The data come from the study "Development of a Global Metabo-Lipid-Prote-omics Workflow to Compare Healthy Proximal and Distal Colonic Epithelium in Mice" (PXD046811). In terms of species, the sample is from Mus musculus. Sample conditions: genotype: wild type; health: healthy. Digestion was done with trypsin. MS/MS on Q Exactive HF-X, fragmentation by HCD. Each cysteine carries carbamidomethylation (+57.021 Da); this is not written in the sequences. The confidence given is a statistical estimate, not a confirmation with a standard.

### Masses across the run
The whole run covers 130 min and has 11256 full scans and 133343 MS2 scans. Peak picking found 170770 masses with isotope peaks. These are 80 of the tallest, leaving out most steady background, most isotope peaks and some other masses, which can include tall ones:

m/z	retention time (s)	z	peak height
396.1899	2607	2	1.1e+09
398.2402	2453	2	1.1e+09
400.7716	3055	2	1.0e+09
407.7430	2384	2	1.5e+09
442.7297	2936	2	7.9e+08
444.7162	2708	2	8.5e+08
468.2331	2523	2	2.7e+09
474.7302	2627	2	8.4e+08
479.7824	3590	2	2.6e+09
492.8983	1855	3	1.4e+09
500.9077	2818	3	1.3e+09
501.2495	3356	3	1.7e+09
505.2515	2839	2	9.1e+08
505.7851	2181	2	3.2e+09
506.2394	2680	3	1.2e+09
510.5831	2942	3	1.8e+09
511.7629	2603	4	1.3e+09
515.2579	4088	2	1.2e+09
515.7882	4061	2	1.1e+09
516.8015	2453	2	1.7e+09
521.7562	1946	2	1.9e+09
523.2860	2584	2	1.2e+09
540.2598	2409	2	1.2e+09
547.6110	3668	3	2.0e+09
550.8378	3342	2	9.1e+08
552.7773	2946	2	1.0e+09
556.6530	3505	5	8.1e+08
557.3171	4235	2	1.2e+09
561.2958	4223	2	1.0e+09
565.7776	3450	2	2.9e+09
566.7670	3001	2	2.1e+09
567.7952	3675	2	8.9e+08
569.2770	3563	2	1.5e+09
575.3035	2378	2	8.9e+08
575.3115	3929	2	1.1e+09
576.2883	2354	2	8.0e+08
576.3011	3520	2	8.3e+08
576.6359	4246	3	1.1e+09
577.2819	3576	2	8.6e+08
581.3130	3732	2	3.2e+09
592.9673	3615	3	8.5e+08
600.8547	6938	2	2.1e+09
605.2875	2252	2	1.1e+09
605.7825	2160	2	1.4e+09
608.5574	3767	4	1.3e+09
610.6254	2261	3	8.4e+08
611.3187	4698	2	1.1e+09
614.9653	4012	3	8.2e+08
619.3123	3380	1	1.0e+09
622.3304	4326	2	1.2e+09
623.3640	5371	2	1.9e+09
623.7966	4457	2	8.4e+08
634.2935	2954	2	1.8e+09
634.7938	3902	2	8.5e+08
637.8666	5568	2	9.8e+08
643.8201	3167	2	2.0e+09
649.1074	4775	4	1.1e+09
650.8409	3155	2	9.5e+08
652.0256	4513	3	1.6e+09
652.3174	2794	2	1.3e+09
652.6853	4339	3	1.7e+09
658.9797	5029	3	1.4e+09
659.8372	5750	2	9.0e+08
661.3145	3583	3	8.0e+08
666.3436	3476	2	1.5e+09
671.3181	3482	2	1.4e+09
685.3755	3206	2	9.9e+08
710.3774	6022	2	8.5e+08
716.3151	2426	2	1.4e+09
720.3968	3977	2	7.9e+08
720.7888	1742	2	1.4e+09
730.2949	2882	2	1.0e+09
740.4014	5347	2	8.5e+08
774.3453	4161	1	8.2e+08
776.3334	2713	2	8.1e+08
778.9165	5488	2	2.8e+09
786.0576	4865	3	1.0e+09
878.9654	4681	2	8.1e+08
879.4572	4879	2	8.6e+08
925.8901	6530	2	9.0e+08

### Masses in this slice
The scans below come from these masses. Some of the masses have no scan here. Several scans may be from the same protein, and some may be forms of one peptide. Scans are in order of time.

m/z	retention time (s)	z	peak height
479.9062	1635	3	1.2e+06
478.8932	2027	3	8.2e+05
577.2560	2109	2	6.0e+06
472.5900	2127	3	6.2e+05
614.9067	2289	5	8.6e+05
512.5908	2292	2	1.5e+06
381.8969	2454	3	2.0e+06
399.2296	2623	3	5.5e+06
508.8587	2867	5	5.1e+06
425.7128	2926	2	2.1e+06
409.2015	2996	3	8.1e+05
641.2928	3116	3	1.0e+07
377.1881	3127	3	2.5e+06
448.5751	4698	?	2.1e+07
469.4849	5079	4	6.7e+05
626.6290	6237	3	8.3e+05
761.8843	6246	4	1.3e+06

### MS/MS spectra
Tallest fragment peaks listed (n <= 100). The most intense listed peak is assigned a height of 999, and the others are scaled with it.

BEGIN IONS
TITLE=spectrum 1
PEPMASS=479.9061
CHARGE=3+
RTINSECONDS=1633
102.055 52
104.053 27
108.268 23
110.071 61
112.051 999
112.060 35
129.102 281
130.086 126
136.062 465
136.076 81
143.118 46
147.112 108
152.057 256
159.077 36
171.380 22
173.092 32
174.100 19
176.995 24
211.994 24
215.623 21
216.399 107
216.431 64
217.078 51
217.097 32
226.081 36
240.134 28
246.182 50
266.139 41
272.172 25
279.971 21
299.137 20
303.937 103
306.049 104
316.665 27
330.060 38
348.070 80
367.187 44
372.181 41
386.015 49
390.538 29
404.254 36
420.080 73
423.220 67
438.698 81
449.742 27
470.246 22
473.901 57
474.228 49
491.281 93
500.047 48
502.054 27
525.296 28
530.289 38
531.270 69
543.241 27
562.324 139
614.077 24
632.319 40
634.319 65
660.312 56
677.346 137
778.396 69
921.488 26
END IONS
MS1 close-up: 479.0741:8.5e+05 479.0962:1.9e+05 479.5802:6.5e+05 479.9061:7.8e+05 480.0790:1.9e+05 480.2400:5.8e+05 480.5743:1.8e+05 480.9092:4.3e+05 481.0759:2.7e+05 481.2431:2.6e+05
ID: RKMDETDASSAVK
Estimated confidence: 99%
Lower-ranked matches: none close
Ion assignments: imm(E) 102.055; imm(M) 104.053; y1-H2O 129.102; y1-NH3 130.086; y1 147.112; y2 246.182; b4^2 266.139; b6-H2O^2 372.181; y4 404.254; b7^2 438.698; p-H2O^3 473.901; p-NH3^3 474.228; y5 491.281; b4 531.270; y6 562.324; a5 632.319; b5 660.312; y7 677.346; y8 778.396

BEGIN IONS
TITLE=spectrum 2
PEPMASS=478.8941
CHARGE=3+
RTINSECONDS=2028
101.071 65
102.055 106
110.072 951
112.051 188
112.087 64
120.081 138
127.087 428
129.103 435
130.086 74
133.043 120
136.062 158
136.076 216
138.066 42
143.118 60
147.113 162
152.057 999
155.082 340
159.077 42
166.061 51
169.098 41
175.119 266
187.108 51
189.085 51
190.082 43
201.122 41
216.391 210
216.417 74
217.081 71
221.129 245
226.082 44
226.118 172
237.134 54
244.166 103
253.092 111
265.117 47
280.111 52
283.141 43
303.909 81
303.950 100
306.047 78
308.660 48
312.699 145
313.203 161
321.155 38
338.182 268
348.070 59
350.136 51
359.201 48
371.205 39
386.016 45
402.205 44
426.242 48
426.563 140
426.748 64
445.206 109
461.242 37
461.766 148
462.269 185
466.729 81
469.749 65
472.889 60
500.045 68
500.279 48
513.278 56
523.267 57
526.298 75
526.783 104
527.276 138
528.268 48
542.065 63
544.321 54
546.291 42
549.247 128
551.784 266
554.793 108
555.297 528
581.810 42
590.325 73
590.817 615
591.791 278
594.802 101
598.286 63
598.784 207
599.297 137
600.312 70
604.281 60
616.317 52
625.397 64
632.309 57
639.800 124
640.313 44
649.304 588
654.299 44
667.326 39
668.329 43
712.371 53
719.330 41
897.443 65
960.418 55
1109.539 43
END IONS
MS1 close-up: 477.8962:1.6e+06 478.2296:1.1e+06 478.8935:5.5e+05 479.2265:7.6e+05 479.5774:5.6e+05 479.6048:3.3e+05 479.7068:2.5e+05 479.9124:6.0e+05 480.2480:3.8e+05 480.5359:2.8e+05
ID: HDESTRELEYR
Estimated confidence: 90%
Lower-ranked matches: none close
Ion assignments: imm(E) 102.055; imm(H) 110.072; imm(R-NH3) 112.087; imm(Y) 136.076; y1 175.119; b4-H2O^2 226.082; b2 253.092; y2-NH3 321.155; y2 338.182; p-H2O^3 472.889; TREL internal 500.279; b9^2 549.247; y9^2 591.791; y10^2 649.304

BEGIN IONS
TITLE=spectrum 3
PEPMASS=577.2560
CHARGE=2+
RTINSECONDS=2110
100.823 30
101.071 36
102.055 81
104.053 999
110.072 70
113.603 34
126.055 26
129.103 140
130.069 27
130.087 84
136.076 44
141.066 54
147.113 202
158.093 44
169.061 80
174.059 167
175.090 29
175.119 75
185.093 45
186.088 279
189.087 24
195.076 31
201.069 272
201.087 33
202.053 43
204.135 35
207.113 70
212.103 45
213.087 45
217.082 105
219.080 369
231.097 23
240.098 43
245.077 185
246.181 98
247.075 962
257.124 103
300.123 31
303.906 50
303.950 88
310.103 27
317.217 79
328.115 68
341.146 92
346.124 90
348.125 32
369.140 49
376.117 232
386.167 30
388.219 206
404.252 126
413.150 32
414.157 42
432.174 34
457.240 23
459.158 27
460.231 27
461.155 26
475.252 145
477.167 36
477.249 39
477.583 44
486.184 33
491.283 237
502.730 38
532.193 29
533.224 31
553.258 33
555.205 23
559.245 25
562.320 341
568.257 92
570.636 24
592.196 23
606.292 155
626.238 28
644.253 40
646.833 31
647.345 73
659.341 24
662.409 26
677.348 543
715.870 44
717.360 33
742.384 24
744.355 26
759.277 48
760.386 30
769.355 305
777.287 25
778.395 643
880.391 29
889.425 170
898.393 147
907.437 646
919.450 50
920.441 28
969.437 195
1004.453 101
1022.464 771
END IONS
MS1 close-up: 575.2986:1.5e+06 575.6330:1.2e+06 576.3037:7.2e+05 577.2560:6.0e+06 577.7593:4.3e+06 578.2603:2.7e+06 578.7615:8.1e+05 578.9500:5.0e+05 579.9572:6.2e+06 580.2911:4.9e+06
Compared with scan 1, this peptide measures about 284.20 Da lighter. Recurring here: scan 1's y1, y2, y4, y5, y6, y7 and y8. Shifted by that mass: scan 1's b4 to 247.075 (b2 here), b5 to 376.117 (b3 here).
ID: MDETDASSAVK
Estimated confidence: 99%
Lower-ranked matches: none close
Ion assignments: imm(E) 102.055; imm(M) 104.053; y1-H2O 129.103; y1-NH3 130.087; y1 147.113; TD-CO internal 189.087; ET-H2O internal 213.087; TD internal 217.082; a2 219.080; ET internal 231.097; DE internal 245.077; y2 246.181; b2 247.075; y3 317.217; DET-H2O internal 328.115; DET internal 346.124; a3 348.125; b3 376.117; y4 404.252; b4-H2O 459.158; DETD internal 461.155; b4 477.167; y5 491.283; y10-H2O^2 502.730; y6 562.320; b5 592.196; y7-H2O 659.341; y7 677.348; y8-H2O 760.386; y8 778.395; y9-H2O 889.425; y9 907.437; y10-H2O 1004.453; y10 1022.464
Further peaks fit a co-eluting peptide: ANAEYMSPSGK, charge 2, m/z 577.76; its peaks: b2 186.088; y2 204.135; b3 257.124; b4 386.167; y4 388.219; y5 475.252; y6 606.292; y7 769.355; y8 898.393; y9 969.437

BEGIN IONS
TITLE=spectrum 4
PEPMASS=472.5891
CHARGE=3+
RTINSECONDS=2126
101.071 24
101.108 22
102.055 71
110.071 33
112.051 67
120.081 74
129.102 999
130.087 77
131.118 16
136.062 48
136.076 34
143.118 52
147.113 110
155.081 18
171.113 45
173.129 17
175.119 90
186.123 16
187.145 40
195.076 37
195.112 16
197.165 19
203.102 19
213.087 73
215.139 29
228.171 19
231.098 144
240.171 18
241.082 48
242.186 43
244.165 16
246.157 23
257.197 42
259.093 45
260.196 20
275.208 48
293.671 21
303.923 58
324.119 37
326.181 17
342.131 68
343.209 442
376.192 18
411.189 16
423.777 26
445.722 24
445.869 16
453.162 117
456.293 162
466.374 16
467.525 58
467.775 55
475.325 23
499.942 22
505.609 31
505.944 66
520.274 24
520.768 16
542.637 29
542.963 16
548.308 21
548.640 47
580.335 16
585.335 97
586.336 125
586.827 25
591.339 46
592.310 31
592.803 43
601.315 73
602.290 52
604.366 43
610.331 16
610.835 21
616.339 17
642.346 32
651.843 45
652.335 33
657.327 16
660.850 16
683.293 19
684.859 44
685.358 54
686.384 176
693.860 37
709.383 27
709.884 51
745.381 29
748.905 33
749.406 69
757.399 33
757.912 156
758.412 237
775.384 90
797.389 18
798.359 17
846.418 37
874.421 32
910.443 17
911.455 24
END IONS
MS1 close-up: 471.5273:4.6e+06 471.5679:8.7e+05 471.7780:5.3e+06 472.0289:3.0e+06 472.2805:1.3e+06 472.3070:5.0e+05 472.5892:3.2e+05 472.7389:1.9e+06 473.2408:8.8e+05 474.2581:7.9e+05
ID: LTQAKEEAEQIR
Estimated confidence: 90%
Lower-ranked matches: none close
Ion assignments: imm(Q) 101.071; imm(K) 101.108; imm(E) 102.055; y1 175.119; a2 187.145; b2 215.139; y10-H2O^2 592.310; y10-NH3^2 592.803; y10^2 601.315; y5 616.339; y11^2 651.843; y6 745.381; y7 874.421
Further peaks fit a co-eluting peptide: EETEIPAR, charge 2, m/z 472.74; its peaks: y2 246.157; b2 259.093; y3 343.209; y4 456.293; y5 585.335; y6 686.384

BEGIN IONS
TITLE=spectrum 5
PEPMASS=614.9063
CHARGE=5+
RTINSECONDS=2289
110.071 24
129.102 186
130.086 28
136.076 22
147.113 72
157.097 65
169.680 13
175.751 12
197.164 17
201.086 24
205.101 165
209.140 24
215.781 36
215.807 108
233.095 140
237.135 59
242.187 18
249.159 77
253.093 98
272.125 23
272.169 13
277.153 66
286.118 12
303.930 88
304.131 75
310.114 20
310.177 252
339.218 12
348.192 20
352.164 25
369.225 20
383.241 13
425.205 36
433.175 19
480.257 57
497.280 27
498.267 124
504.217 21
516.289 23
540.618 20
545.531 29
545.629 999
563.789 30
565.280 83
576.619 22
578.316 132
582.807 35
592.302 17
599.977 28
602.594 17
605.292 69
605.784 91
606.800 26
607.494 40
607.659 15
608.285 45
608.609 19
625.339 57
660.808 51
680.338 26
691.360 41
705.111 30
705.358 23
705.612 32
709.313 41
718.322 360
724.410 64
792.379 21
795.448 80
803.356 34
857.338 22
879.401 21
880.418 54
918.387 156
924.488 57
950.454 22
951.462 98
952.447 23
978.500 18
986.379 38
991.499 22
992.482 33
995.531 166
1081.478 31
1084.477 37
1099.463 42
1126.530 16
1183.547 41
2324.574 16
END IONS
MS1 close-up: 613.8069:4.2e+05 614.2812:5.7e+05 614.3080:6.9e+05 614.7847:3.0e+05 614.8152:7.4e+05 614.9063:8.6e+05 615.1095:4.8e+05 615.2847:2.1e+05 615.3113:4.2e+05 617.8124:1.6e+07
ID: DHVFVRDEAGHGDPRPEPRPTQSVQSR selected as M+1
Estimated confidence: 90%
Lower-ranked matches: none close
Ion assignments: imm(H) 110.071; b2 253.093; HGD internal 310.114; b3 352.164; PRPE internal 480.257; y14^3 545.629; y10^2 578.316; b12^2 660.808; y12^2 691.360; b13-H2O^2 709.313; b13^2 718.322; y18-NH3^2 992.482; b10 1126.530

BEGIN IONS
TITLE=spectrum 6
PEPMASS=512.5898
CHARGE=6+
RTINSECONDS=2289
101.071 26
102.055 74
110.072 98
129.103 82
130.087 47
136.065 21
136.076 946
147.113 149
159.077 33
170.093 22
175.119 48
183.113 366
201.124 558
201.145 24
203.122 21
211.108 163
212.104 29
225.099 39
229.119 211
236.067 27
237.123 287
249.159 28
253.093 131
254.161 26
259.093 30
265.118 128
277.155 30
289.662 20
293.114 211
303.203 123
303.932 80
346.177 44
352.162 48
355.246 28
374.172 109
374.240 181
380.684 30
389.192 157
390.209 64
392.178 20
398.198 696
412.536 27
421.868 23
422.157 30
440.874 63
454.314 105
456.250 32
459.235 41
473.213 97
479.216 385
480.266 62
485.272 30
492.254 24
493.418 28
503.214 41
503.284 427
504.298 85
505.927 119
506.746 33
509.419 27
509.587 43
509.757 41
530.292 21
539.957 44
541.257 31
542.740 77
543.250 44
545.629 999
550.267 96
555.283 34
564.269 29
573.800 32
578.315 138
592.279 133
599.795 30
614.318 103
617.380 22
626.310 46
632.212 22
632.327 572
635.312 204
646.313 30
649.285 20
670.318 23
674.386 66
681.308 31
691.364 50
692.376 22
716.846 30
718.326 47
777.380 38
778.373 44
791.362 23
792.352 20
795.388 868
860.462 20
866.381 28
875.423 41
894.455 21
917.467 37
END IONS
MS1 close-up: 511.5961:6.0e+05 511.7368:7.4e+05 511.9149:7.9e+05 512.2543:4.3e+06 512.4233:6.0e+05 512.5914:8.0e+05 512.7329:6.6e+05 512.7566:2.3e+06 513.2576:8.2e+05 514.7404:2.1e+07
ID: DHVFVRDEAGHGDPRPEPRPTQSVQSR selected as M+1
Estimated confidence: 55%
Lower-ranked matches: none of these (confidence 45%)
Ion assignments: imm(Q) 101.071; imm(E) 102.055; imm(H) 110.072; y1 175.119; a2 225.099; b2 253.093; b3 352.162; y3 390.209; b11^3 421.868; b12^3 440.874; b13^3 479.216; p-H2O^6 509.419; p-NH3^6 509.587; p-NH3^6+i 509.757; y14^3 545.629; y10^2 578.315; y12^2 691.364; b13^2 718.326

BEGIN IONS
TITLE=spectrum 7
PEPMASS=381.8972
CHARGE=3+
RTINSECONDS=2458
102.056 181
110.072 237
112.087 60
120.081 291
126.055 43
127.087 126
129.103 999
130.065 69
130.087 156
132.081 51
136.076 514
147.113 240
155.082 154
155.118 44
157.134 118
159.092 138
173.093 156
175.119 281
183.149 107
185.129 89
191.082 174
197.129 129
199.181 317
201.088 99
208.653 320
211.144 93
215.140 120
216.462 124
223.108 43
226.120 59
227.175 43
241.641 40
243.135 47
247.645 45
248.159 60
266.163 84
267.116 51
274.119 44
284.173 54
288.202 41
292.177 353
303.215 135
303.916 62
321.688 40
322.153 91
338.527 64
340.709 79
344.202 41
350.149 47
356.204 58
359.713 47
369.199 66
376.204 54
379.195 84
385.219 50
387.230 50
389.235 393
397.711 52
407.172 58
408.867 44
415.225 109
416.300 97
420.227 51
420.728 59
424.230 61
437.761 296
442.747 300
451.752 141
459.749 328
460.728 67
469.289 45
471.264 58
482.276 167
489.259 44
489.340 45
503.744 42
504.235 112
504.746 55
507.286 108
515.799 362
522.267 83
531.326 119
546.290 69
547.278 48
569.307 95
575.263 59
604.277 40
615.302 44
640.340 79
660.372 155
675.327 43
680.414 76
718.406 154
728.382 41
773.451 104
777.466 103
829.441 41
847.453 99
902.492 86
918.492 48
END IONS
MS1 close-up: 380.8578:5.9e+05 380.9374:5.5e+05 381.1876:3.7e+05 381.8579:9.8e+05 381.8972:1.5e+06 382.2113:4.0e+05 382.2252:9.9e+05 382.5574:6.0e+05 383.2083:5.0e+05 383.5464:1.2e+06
ID: IKELEDLKR
Estimated confidence: 99%
Lower-ranked matches: none close
Ion assignments: imm(E) 102.056; imm(R-NH3) 112.087; y1 175.119; y3^2 208.653; y4^2 266.163; y2 303.215; y8^3 344.202; y6^2 387.230; y3 416.300; y7-H2O^2 442.747; y7^2 451.752; y8-NH3^2 507.286; y8^2 515.799; y4 531.326; y5 660.372; b6 728.382; y6 773.451; y7 902.492

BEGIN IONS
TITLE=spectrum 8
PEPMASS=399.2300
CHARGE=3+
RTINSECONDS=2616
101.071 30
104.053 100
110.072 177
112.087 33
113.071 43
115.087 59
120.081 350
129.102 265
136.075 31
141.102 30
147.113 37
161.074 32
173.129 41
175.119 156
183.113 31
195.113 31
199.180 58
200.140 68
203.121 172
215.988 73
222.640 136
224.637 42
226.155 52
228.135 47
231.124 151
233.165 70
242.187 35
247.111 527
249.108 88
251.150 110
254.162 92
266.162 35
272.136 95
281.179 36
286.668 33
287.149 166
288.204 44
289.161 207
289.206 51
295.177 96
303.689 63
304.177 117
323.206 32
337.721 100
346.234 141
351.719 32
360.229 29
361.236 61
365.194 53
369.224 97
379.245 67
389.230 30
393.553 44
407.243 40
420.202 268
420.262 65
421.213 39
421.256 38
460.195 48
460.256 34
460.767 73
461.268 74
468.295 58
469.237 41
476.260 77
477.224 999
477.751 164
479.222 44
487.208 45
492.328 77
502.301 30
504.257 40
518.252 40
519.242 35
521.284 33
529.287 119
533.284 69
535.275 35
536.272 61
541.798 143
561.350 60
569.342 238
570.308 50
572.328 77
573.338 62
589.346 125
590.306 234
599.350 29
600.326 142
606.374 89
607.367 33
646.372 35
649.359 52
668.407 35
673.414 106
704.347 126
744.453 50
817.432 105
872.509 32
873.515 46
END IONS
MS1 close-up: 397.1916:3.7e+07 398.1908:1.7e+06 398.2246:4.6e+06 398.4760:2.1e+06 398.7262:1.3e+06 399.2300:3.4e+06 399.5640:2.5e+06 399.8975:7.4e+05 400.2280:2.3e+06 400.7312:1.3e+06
ID: LKHLNLGMNR
Estimated confidence: 99%
Lower-ranked matches: none close
Ion assignments: imm(M) 104.053; imm(H) 110.072; imm(R-NH3) 112.087; y1 175.119; LN-CO internal 200.140; LN internal 228.135; b2 242.187; HL internal 251.150; KH internal 266.162; y2-NH3 272.136; y2 289.161; b5-NH3^2 295.177; b5^2 303.689; b6-NH3^2 351.719; b6^2 360.229; b3-H2O 361.236; HLN internal 365.194; b3 379.245; p-NH3^3 393.553; y3 420.202; y4-NH3 460.195; y8-NH3^2 469.237; y4 477.224; y8^2 477.751; b4 492.328; y9-NH3^2 533.284; y9^2 541.798; b5-NH3 589.346; y5 590.306; b5 606.374; y6 704.347; y7 817.432
Further peaks fit a co-eluting peptide: MVTVPPR, charge 2, m/z 400.23; its peaks: y3 369.224; y4 468.295; y5 569.342; y6 668.407

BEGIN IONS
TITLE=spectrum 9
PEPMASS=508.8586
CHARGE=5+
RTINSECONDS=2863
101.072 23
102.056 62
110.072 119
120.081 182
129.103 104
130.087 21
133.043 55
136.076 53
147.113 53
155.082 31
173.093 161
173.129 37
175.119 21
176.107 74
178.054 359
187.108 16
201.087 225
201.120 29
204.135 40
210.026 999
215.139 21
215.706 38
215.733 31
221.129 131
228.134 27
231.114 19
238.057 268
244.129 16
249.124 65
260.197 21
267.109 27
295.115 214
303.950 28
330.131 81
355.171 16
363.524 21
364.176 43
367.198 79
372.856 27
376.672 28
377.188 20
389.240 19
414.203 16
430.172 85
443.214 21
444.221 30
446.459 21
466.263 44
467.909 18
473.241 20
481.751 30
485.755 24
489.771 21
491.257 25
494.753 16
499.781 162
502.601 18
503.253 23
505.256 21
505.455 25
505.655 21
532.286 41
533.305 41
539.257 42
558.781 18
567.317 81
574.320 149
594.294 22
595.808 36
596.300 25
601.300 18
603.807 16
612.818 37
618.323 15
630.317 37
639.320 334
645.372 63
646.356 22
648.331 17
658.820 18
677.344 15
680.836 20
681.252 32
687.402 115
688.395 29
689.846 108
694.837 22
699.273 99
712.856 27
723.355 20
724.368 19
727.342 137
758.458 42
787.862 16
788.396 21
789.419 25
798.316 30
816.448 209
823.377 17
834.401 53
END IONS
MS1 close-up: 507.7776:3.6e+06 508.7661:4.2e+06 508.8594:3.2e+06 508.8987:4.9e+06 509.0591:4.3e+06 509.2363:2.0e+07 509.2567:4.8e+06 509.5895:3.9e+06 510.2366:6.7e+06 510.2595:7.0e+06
ID: HKENLQHTQAEEEAHLLTQQR
Estimated confidence: 90%
Lower-ranked matches: none close
Ion assignments: imm(Q) 101.072; imm(E) 102.056; imm(H) 110.072; y1 175.119; b9^3 372.856; b3-H2O 377.188; y3-NH3 414.203; b7^2 444.221; b8-H2O^2 485.755; b8^2 494.753; p-H2O^5 505.256; p-NH3^5 505.455; p-NH3^5+i 505.655; y4 532.286; b9^2 558.781; b10^2 594.294; y10-H2O^2 603.807; y10^2 612.818; y5 645.372; b11^2 658.820; y11^2 677.344; y12^2 712.856; b12^2 723.355; y6 758.458; b13^2 787.862; b14^2 823.377

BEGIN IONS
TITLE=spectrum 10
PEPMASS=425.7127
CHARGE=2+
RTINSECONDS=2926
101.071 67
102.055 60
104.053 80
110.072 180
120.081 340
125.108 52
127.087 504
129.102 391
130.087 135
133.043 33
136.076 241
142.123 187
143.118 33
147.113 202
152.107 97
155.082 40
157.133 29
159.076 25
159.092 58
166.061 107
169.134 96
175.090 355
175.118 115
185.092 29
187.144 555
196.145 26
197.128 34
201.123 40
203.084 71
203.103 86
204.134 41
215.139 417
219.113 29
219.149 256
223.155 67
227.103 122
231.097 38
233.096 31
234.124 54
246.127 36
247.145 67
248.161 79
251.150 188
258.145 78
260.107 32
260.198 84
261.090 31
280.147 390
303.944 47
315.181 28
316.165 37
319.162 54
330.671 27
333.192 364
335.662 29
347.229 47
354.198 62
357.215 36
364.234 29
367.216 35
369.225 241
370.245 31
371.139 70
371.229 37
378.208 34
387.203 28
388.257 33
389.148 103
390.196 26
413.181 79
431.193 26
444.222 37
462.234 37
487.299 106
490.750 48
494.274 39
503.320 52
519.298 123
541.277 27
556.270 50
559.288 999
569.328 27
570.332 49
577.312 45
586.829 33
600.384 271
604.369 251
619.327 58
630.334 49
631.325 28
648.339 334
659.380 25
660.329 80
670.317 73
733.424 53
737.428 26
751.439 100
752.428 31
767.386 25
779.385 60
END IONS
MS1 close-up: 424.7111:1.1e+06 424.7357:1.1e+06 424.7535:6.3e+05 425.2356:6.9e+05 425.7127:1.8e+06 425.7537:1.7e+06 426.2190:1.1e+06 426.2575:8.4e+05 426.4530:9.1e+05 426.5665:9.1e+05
ID: AMEMQIK
Estimated confidence: 90%
Lower-ranked matches: none close
Ion assignments: imm(Q) 101.071; imm(E) 102.055; imm(M) 104.053; y1-H2O 129.102; y1-NH3 130.087; y1 147.113; a2 175.090; b2 203.084; y2 260.198; y5-NH3^2 316.165; y3-H2O 370.245; y3-NH3 371.229; y3 388.257; y6^2 390.196; y4 519.298; y5-H2O 630.334; y5 648.339; y6 779.385

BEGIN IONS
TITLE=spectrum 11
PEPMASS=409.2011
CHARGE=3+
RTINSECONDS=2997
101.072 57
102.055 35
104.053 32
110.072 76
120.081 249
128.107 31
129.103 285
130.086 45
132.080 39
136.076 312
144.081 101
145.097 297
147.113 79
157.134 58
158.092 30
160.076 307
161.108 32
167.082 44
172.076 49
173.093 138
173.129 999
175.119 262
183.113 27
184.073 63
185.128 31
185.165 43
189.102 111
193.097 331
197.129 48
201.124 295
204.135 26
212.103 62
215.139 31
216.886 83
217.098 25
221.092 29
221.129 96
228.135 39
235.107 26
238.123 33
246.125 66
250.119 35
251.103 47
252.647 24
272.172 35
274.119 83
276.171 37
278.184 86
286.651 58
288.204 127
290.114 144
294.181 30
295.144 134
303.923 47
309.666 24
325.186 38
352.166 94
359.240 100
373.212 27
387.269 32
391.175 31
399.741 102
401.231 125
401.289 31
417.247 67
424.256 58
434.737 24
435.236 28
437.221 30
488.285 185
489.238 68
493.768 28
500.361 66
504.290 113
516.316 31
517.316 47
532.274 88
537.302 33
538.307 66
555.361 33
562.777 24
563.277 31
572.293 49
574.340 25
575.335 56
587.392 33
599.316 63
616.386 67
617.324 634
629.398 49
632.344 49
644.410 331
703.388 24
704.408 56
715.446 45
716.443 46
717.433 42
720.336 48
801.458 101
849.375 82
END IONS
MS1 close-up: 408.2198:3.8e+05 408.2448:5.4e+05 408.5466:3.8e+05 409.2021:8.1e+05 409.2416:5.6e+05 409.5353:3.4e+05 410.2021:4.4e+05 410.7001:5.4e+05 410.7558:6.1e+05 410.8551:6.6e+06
ID: TFKEGMDELR
Estimated confidence: 90%
Lower-ranked matches: none close
Ion assignments: imm(E) 102.055; imm(M) 104.053; imm(F) 120.081; y1-NH3 158.092; y1 175.119; a2 221.129; y2 288.204; y3 417.247; y8^2 489.238; y4 532.274; y9^2 562.777; y9^2+i 563.277; y6 720.336; y7 849.375

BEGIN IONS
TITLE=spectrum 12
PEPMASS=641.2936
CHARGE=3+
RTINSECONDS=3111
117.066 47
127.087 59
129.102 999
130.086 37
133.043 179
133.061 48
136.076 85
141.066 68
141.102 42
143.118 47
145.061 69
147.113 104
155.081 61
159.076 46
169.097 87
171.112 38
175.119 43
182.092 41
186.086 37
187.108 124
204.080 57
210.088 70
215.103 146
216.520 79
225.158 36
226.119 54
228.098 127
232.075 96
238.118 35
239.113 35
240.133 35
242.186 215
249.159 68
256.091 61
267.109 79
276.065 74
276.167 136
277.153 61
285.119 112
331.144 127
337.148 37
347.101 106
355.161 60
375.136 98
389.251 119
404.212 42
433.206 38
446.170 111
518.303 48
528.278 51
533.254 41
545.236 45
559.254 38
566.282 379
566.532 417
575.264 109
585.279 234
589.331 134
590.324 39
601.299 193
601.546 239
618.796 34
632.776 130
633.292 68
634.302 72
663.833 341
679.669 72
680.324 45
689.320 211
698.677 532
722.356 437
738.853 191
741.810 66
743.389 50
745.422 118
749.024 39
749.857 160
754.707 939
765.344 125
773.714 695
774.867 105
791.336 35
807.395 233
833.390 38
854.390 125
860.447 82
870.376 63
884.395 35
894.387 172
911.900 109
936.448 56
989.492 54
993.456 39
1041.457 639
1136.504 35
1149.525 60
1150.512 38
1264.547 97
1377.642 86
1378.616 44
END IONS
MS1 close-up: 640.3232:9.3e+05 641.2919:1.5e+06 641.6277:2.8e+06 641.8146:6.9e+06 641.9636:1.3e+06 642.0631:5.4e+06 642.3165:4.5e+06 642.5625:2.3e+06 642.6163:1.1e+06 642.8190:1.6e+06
ID: VDCAVLDCEDGVAENKK
Estimated confidence: 99%
Lower-ranked matches: none close
Ion assignments: y1-H2O 129.102; y1-NH3 130.086; imm(C(cam)) 133.043; y1 147.113; a2 187.108; b2 215.103; b3 375.136; y3 389.251; b4 446.170; b5 545.236; y10^2 575.264; y5 589.331; y11^2 632.776; y12-H2O^2 680.324; y12^2 689.320; y13^2 738.853; y7 745.422; y15^2 854.390; y8 860.447; y16^2 911.900; y9 989.492; y10 1149.525; y11 1264.547; y12 1377.642
Further peaks fit a co-eluting peptide: LKFEMTEQEK, charge 2, m/z 641.82; its peaks: b2 242.186; y3 404.212; y4 533.254; y5 634.302; y6 765.344; y7 894.387; y8 1041.457

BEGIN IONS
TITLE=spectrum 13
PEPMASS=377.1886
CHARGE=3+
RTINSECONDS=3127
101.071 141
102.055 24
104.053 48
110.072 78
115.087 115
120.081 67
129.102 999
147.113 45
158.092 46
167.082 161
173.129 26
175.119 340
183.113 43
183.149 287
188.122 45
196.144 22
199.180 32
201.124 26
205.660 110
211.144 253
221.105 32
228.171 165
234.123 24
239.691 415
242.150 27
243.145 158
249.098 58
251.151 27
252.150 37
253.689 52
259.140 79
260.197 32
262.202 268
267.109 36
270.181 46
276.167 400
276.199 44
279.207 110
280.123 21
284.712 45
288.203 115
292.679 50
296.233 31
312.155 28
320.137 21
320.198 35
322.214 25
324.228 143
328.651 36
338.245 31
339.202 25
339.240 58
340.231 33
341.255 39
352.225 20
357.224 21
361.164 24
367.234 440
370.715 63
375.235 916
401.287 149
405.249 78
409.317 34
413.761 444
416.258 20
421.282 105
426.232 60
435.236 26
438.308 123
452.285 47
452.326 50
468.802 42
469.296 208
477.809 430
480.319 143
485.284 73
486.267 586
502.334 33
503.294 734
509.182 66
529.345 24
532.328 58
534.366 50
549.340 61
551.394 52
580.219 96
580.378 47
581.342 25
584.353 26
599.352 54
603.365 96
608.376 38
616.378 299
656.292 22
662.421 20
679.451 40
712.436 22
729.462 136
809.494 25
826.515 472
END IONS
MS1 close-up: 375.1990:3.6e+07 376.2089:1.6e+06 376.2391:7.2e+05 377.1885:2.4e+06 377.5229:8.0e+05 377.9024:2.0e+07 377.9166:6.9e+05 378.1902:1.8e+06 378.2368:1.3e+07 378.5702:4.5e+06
ID: EMEHAMLIR
Estimated confidence: 90%
Lower-ranked matches: none close
Ion assignments: a1 102.055; imm(M) 104.053; imm(H) 110.072; y1-NH3 158.092; y1 175.119; y2 288.203; y6^2 370.715; y3 401.287; y7-H2O^2 426.232; y7^2 435.236; b4-H2O 509.182; y4 532.328; b5-H2O 580.219; y5 603.365

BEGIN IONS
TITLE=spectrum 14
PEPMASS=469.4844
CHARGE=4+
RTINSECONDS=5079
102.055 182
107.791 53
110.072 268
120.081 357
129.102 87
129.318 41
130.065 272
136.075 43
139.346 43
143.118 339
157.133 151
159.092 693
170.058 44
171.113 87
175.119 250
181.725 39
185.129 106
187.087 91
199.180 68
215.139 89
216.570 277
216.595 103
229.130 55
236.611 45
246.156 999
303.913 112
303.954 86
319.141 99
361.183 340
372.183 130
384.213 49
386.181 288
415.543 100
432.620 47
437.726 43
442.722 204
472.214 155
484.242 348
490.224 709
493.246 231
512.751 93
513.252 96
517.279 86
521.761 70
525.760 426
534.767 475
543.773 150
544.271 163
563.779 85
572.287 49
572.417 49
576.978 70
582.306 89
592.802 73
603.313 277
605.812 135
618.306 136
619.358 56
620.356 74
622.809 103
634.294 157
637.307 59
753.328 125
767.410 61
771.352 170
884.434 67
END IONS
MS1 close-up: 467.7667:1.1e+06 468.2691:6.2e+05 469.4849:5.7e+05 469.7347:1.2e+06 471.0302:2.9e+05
ID: RDTFNHLTTWLEDAR
Estimated confidence: 99%
Lower-ranked matches: none close
Ion assignments: imm(E) 102.055; imm(H) 110.072; imm(F) 120.081; imm(W) 159.092; y1 175.119; LT internal 215.139; y2-NH3 229.130; y4-H2O^2 236.611; y2 246.156; y3 361.183; b6^2 386.181; b7^2 442.722; y4-H2O 472.214; b8-H2O^2 484.242; y4 490.224; b8^2 493.246; b9-H2O^2 534.767; b9^2 543.773; y9-NH3^2 544.271; y5 603.313; b5 634.294; b6 771.352; b7 884.434

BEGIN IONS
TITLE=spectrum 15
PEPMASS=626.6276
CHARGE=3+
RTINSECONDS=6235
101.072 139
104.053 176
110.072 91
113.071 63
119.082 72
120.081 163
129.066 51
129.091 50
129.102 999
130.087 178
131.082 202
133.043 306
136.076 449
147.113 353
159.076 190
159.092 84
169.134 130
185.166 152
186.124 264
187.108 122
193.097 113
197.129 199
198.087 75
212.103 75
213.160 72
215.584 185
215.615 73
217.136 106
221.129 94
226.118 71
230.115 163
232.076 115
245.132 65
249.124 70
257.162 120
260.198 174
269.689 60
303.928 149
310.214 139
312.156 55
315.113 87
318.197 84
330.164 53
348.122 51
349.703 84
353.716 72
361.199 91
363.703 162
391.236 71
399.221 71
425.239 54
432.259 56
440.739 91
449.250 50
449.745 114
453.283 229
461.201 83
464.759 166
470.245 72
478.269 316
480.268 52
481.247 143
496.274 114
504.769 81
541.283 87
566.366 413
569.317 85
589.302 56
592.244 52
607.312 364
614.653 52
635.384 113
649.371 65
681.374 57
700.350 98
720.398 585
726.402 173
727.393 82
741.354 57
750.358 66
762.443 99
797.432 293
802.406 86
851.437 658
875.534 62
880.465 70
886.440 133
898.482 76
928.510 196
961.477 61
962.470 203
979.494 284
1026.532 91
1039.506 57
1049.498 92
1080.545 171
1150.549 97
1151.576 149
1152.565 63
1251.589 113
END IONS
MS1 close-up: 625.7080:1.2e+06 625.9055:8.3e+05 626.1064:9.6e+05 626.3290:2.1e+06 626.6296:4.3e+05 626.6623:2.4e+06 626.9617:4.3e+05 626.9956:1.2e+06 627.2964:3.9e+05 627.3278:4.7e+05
ID: ASGYTFTTYWMHWVK
Estimated confidence: 99%
Lower-ranked matches: none close
Ion assignments: imm(M) 104.053; imm(H) 110.072; imm(F) 120.081; y1-H2O 129.102; y1-NH3 130.087; a2 131.082; imm(Y) 136.076; y1 147.113; b2 159.076; imm(W) 159.092; b3-H2O 198.087; y3 432.259; y4 569.317; y5 700.350; y11-H2O^2 741.354; y11^2 750.358; y6 886.440; y7 1049.498; y8 1150.549; y9 1251.589
Further peaks fit a co-eluting peptide: AGKPVICATQMLESMIK, charge 3, m/z 626.33; its peaks: b2 129.066; b3 257.162; y2 260.198; y3 391.236; b5 453.283; y4 478.269; b6 566.366; y5 607.312; y6 720.398; b8 797.432; y7 851.437; b9 898.482; y8 979.494; b10 1026.532; y9 1080.545; y10 1151.576

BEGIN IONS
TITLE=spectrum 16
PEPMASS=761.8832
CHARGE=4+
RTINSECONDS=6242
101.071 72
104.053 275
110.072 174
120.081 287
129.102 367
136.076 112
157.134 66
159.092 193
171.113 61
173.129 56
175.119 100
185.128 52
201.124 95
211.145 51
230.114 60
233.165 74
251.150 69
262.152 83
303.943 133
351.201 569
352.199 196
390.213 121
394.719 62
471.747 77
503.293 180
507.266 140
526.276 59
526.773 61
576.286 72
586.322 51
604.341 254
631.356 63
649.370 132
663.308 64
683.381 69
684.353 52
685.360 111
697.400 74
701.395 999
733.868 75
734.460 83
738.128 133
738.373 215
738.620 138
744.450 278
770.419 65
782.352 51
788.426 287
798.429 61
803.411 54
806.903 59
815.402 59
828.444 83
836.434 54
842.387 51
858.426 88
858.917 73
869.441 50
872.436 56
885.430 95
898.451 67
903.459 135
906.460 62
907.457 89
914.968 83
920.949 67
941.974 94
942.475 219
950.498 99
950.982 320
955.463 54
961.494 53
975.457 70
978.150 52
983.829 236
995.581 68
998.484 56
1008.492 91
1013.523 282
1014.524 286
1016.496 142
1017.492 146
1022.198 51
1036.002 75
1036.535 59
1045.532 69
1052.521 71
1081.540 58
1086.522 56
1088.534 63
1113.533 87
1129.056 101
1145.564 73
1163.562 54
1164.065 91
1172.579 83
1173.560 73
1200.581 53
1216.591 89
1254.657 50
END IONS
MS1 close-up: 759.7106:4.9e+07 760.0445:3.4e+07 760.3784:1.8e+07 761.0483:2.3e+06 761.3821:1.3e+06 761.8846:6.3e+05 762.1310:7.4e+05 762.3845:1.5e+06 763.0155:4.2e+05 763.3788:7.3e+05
ID: KPPLFNMNAMSALYHIAQNDSPTLQSR
Estimated confidence: 99%
Lower-ranked matches: none close
Ion assignments: imm(Q) 101.071; imm(M) 104.053; imm(H) 110.072; imm(F) 120.081; imm(Y) 136.076; AL-CO internal 157.134; y1 175.119; AL internal 185.128; PL internal 211.145; HI internal 251.150; y2 262.152; y6^2 351.201; y3 390.213; y7^2 394.719; b8^2 471.747; y4 503.293; b9^2 507.266; y5 604.341; y6-H2O 683.381; b6 697.400; y6 701.395; y13^2 733.868; y7-H2O 770.419; y7 788.426; y14^2 815.402; b7 828.444; b15^2 858.426; y16-H2O^2 898.451; y8 903.459; b16-NH3^2 906.460; y16^2 907.457; b16^2 914.968; b17-NH3^2 941.974; b8 942.475; b17^2 950.498; y17^2 950.982; b9 1013.523; b18^2 1014.524; y18^2 1016.496; y9 1017.492; b20^2 1129.056; y10 1145.564; b21-H2O^2 1163.562; b21-NH3^2 1164.065; b21^2 1172.579; y11 1216.591

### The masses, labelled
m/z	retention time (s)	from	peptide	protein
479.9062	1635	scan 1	RKMDETDASSAVK	Tardbp
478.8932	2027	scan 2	HDESTRELEYR	Taok3
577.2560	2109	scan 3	MDETDASSAVK	Tardbp
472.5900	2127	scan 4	LTQAKEEAEQIR	Ccdc186
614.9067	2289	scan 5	DHVFVRDEAGHGDPRPEPRPTQSVQSR selected as M+1	Taok3
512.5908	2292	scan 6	DHVFVRDEAGHGDPRPEPRPTQSVQSR selected as M+1 (uncertain)	Taok3, if the peptide is right
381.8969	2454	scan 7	IKELEDLKR	Ccdc186
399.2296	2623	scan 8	LKHLNLGMNR	Rsu1
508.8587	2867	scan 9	HKENLQHTQAEEEAHLLTQQR	Taok3
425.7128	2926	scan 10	AMEMQIK	Taok3
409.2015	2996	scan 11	TFKEGMDELR	Ccdc186
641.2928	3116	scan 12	VDCAVLDCEDGVAENKK	Clybl
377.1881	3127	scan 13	EMEHAMLIR	Taok3
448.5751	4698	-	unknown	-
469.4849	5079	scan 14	RDTFNHLTTWLEDAR	Rab2a
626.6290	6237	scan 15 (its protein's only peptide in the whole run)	ASGYTFTTYWMHWVK	scFv 6H8 (rests on one peptide)
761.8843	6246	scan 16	KPPLFNMNAMSALYHIAQNDSPTLQSR	Taok3

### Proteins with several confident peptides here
- Scans 1 and 3: 2 peptides of TAR DNA-binding protein 43 (Tardbp, Q921F2). These scans cover residues 83-95 of its 414 residues.
- Scans 2, 5, 9, 10, 13 and 16: 6 peptides of Serine/threonine-protein kinase TAO3 (Taok3, Q8BYC6). These scans cover residues 218-244, 399-425, 585-605, 643-662 and 714-720 of its 898 residues. Scan 6 may belong here too.
- Scans 4, 7 and 11: 3 peptides of Coiled-coil domain-containing protein 186 (Ccdc186, Q8C9S4). These scans cover residues 439-450 and 500-518 of its 917 residues.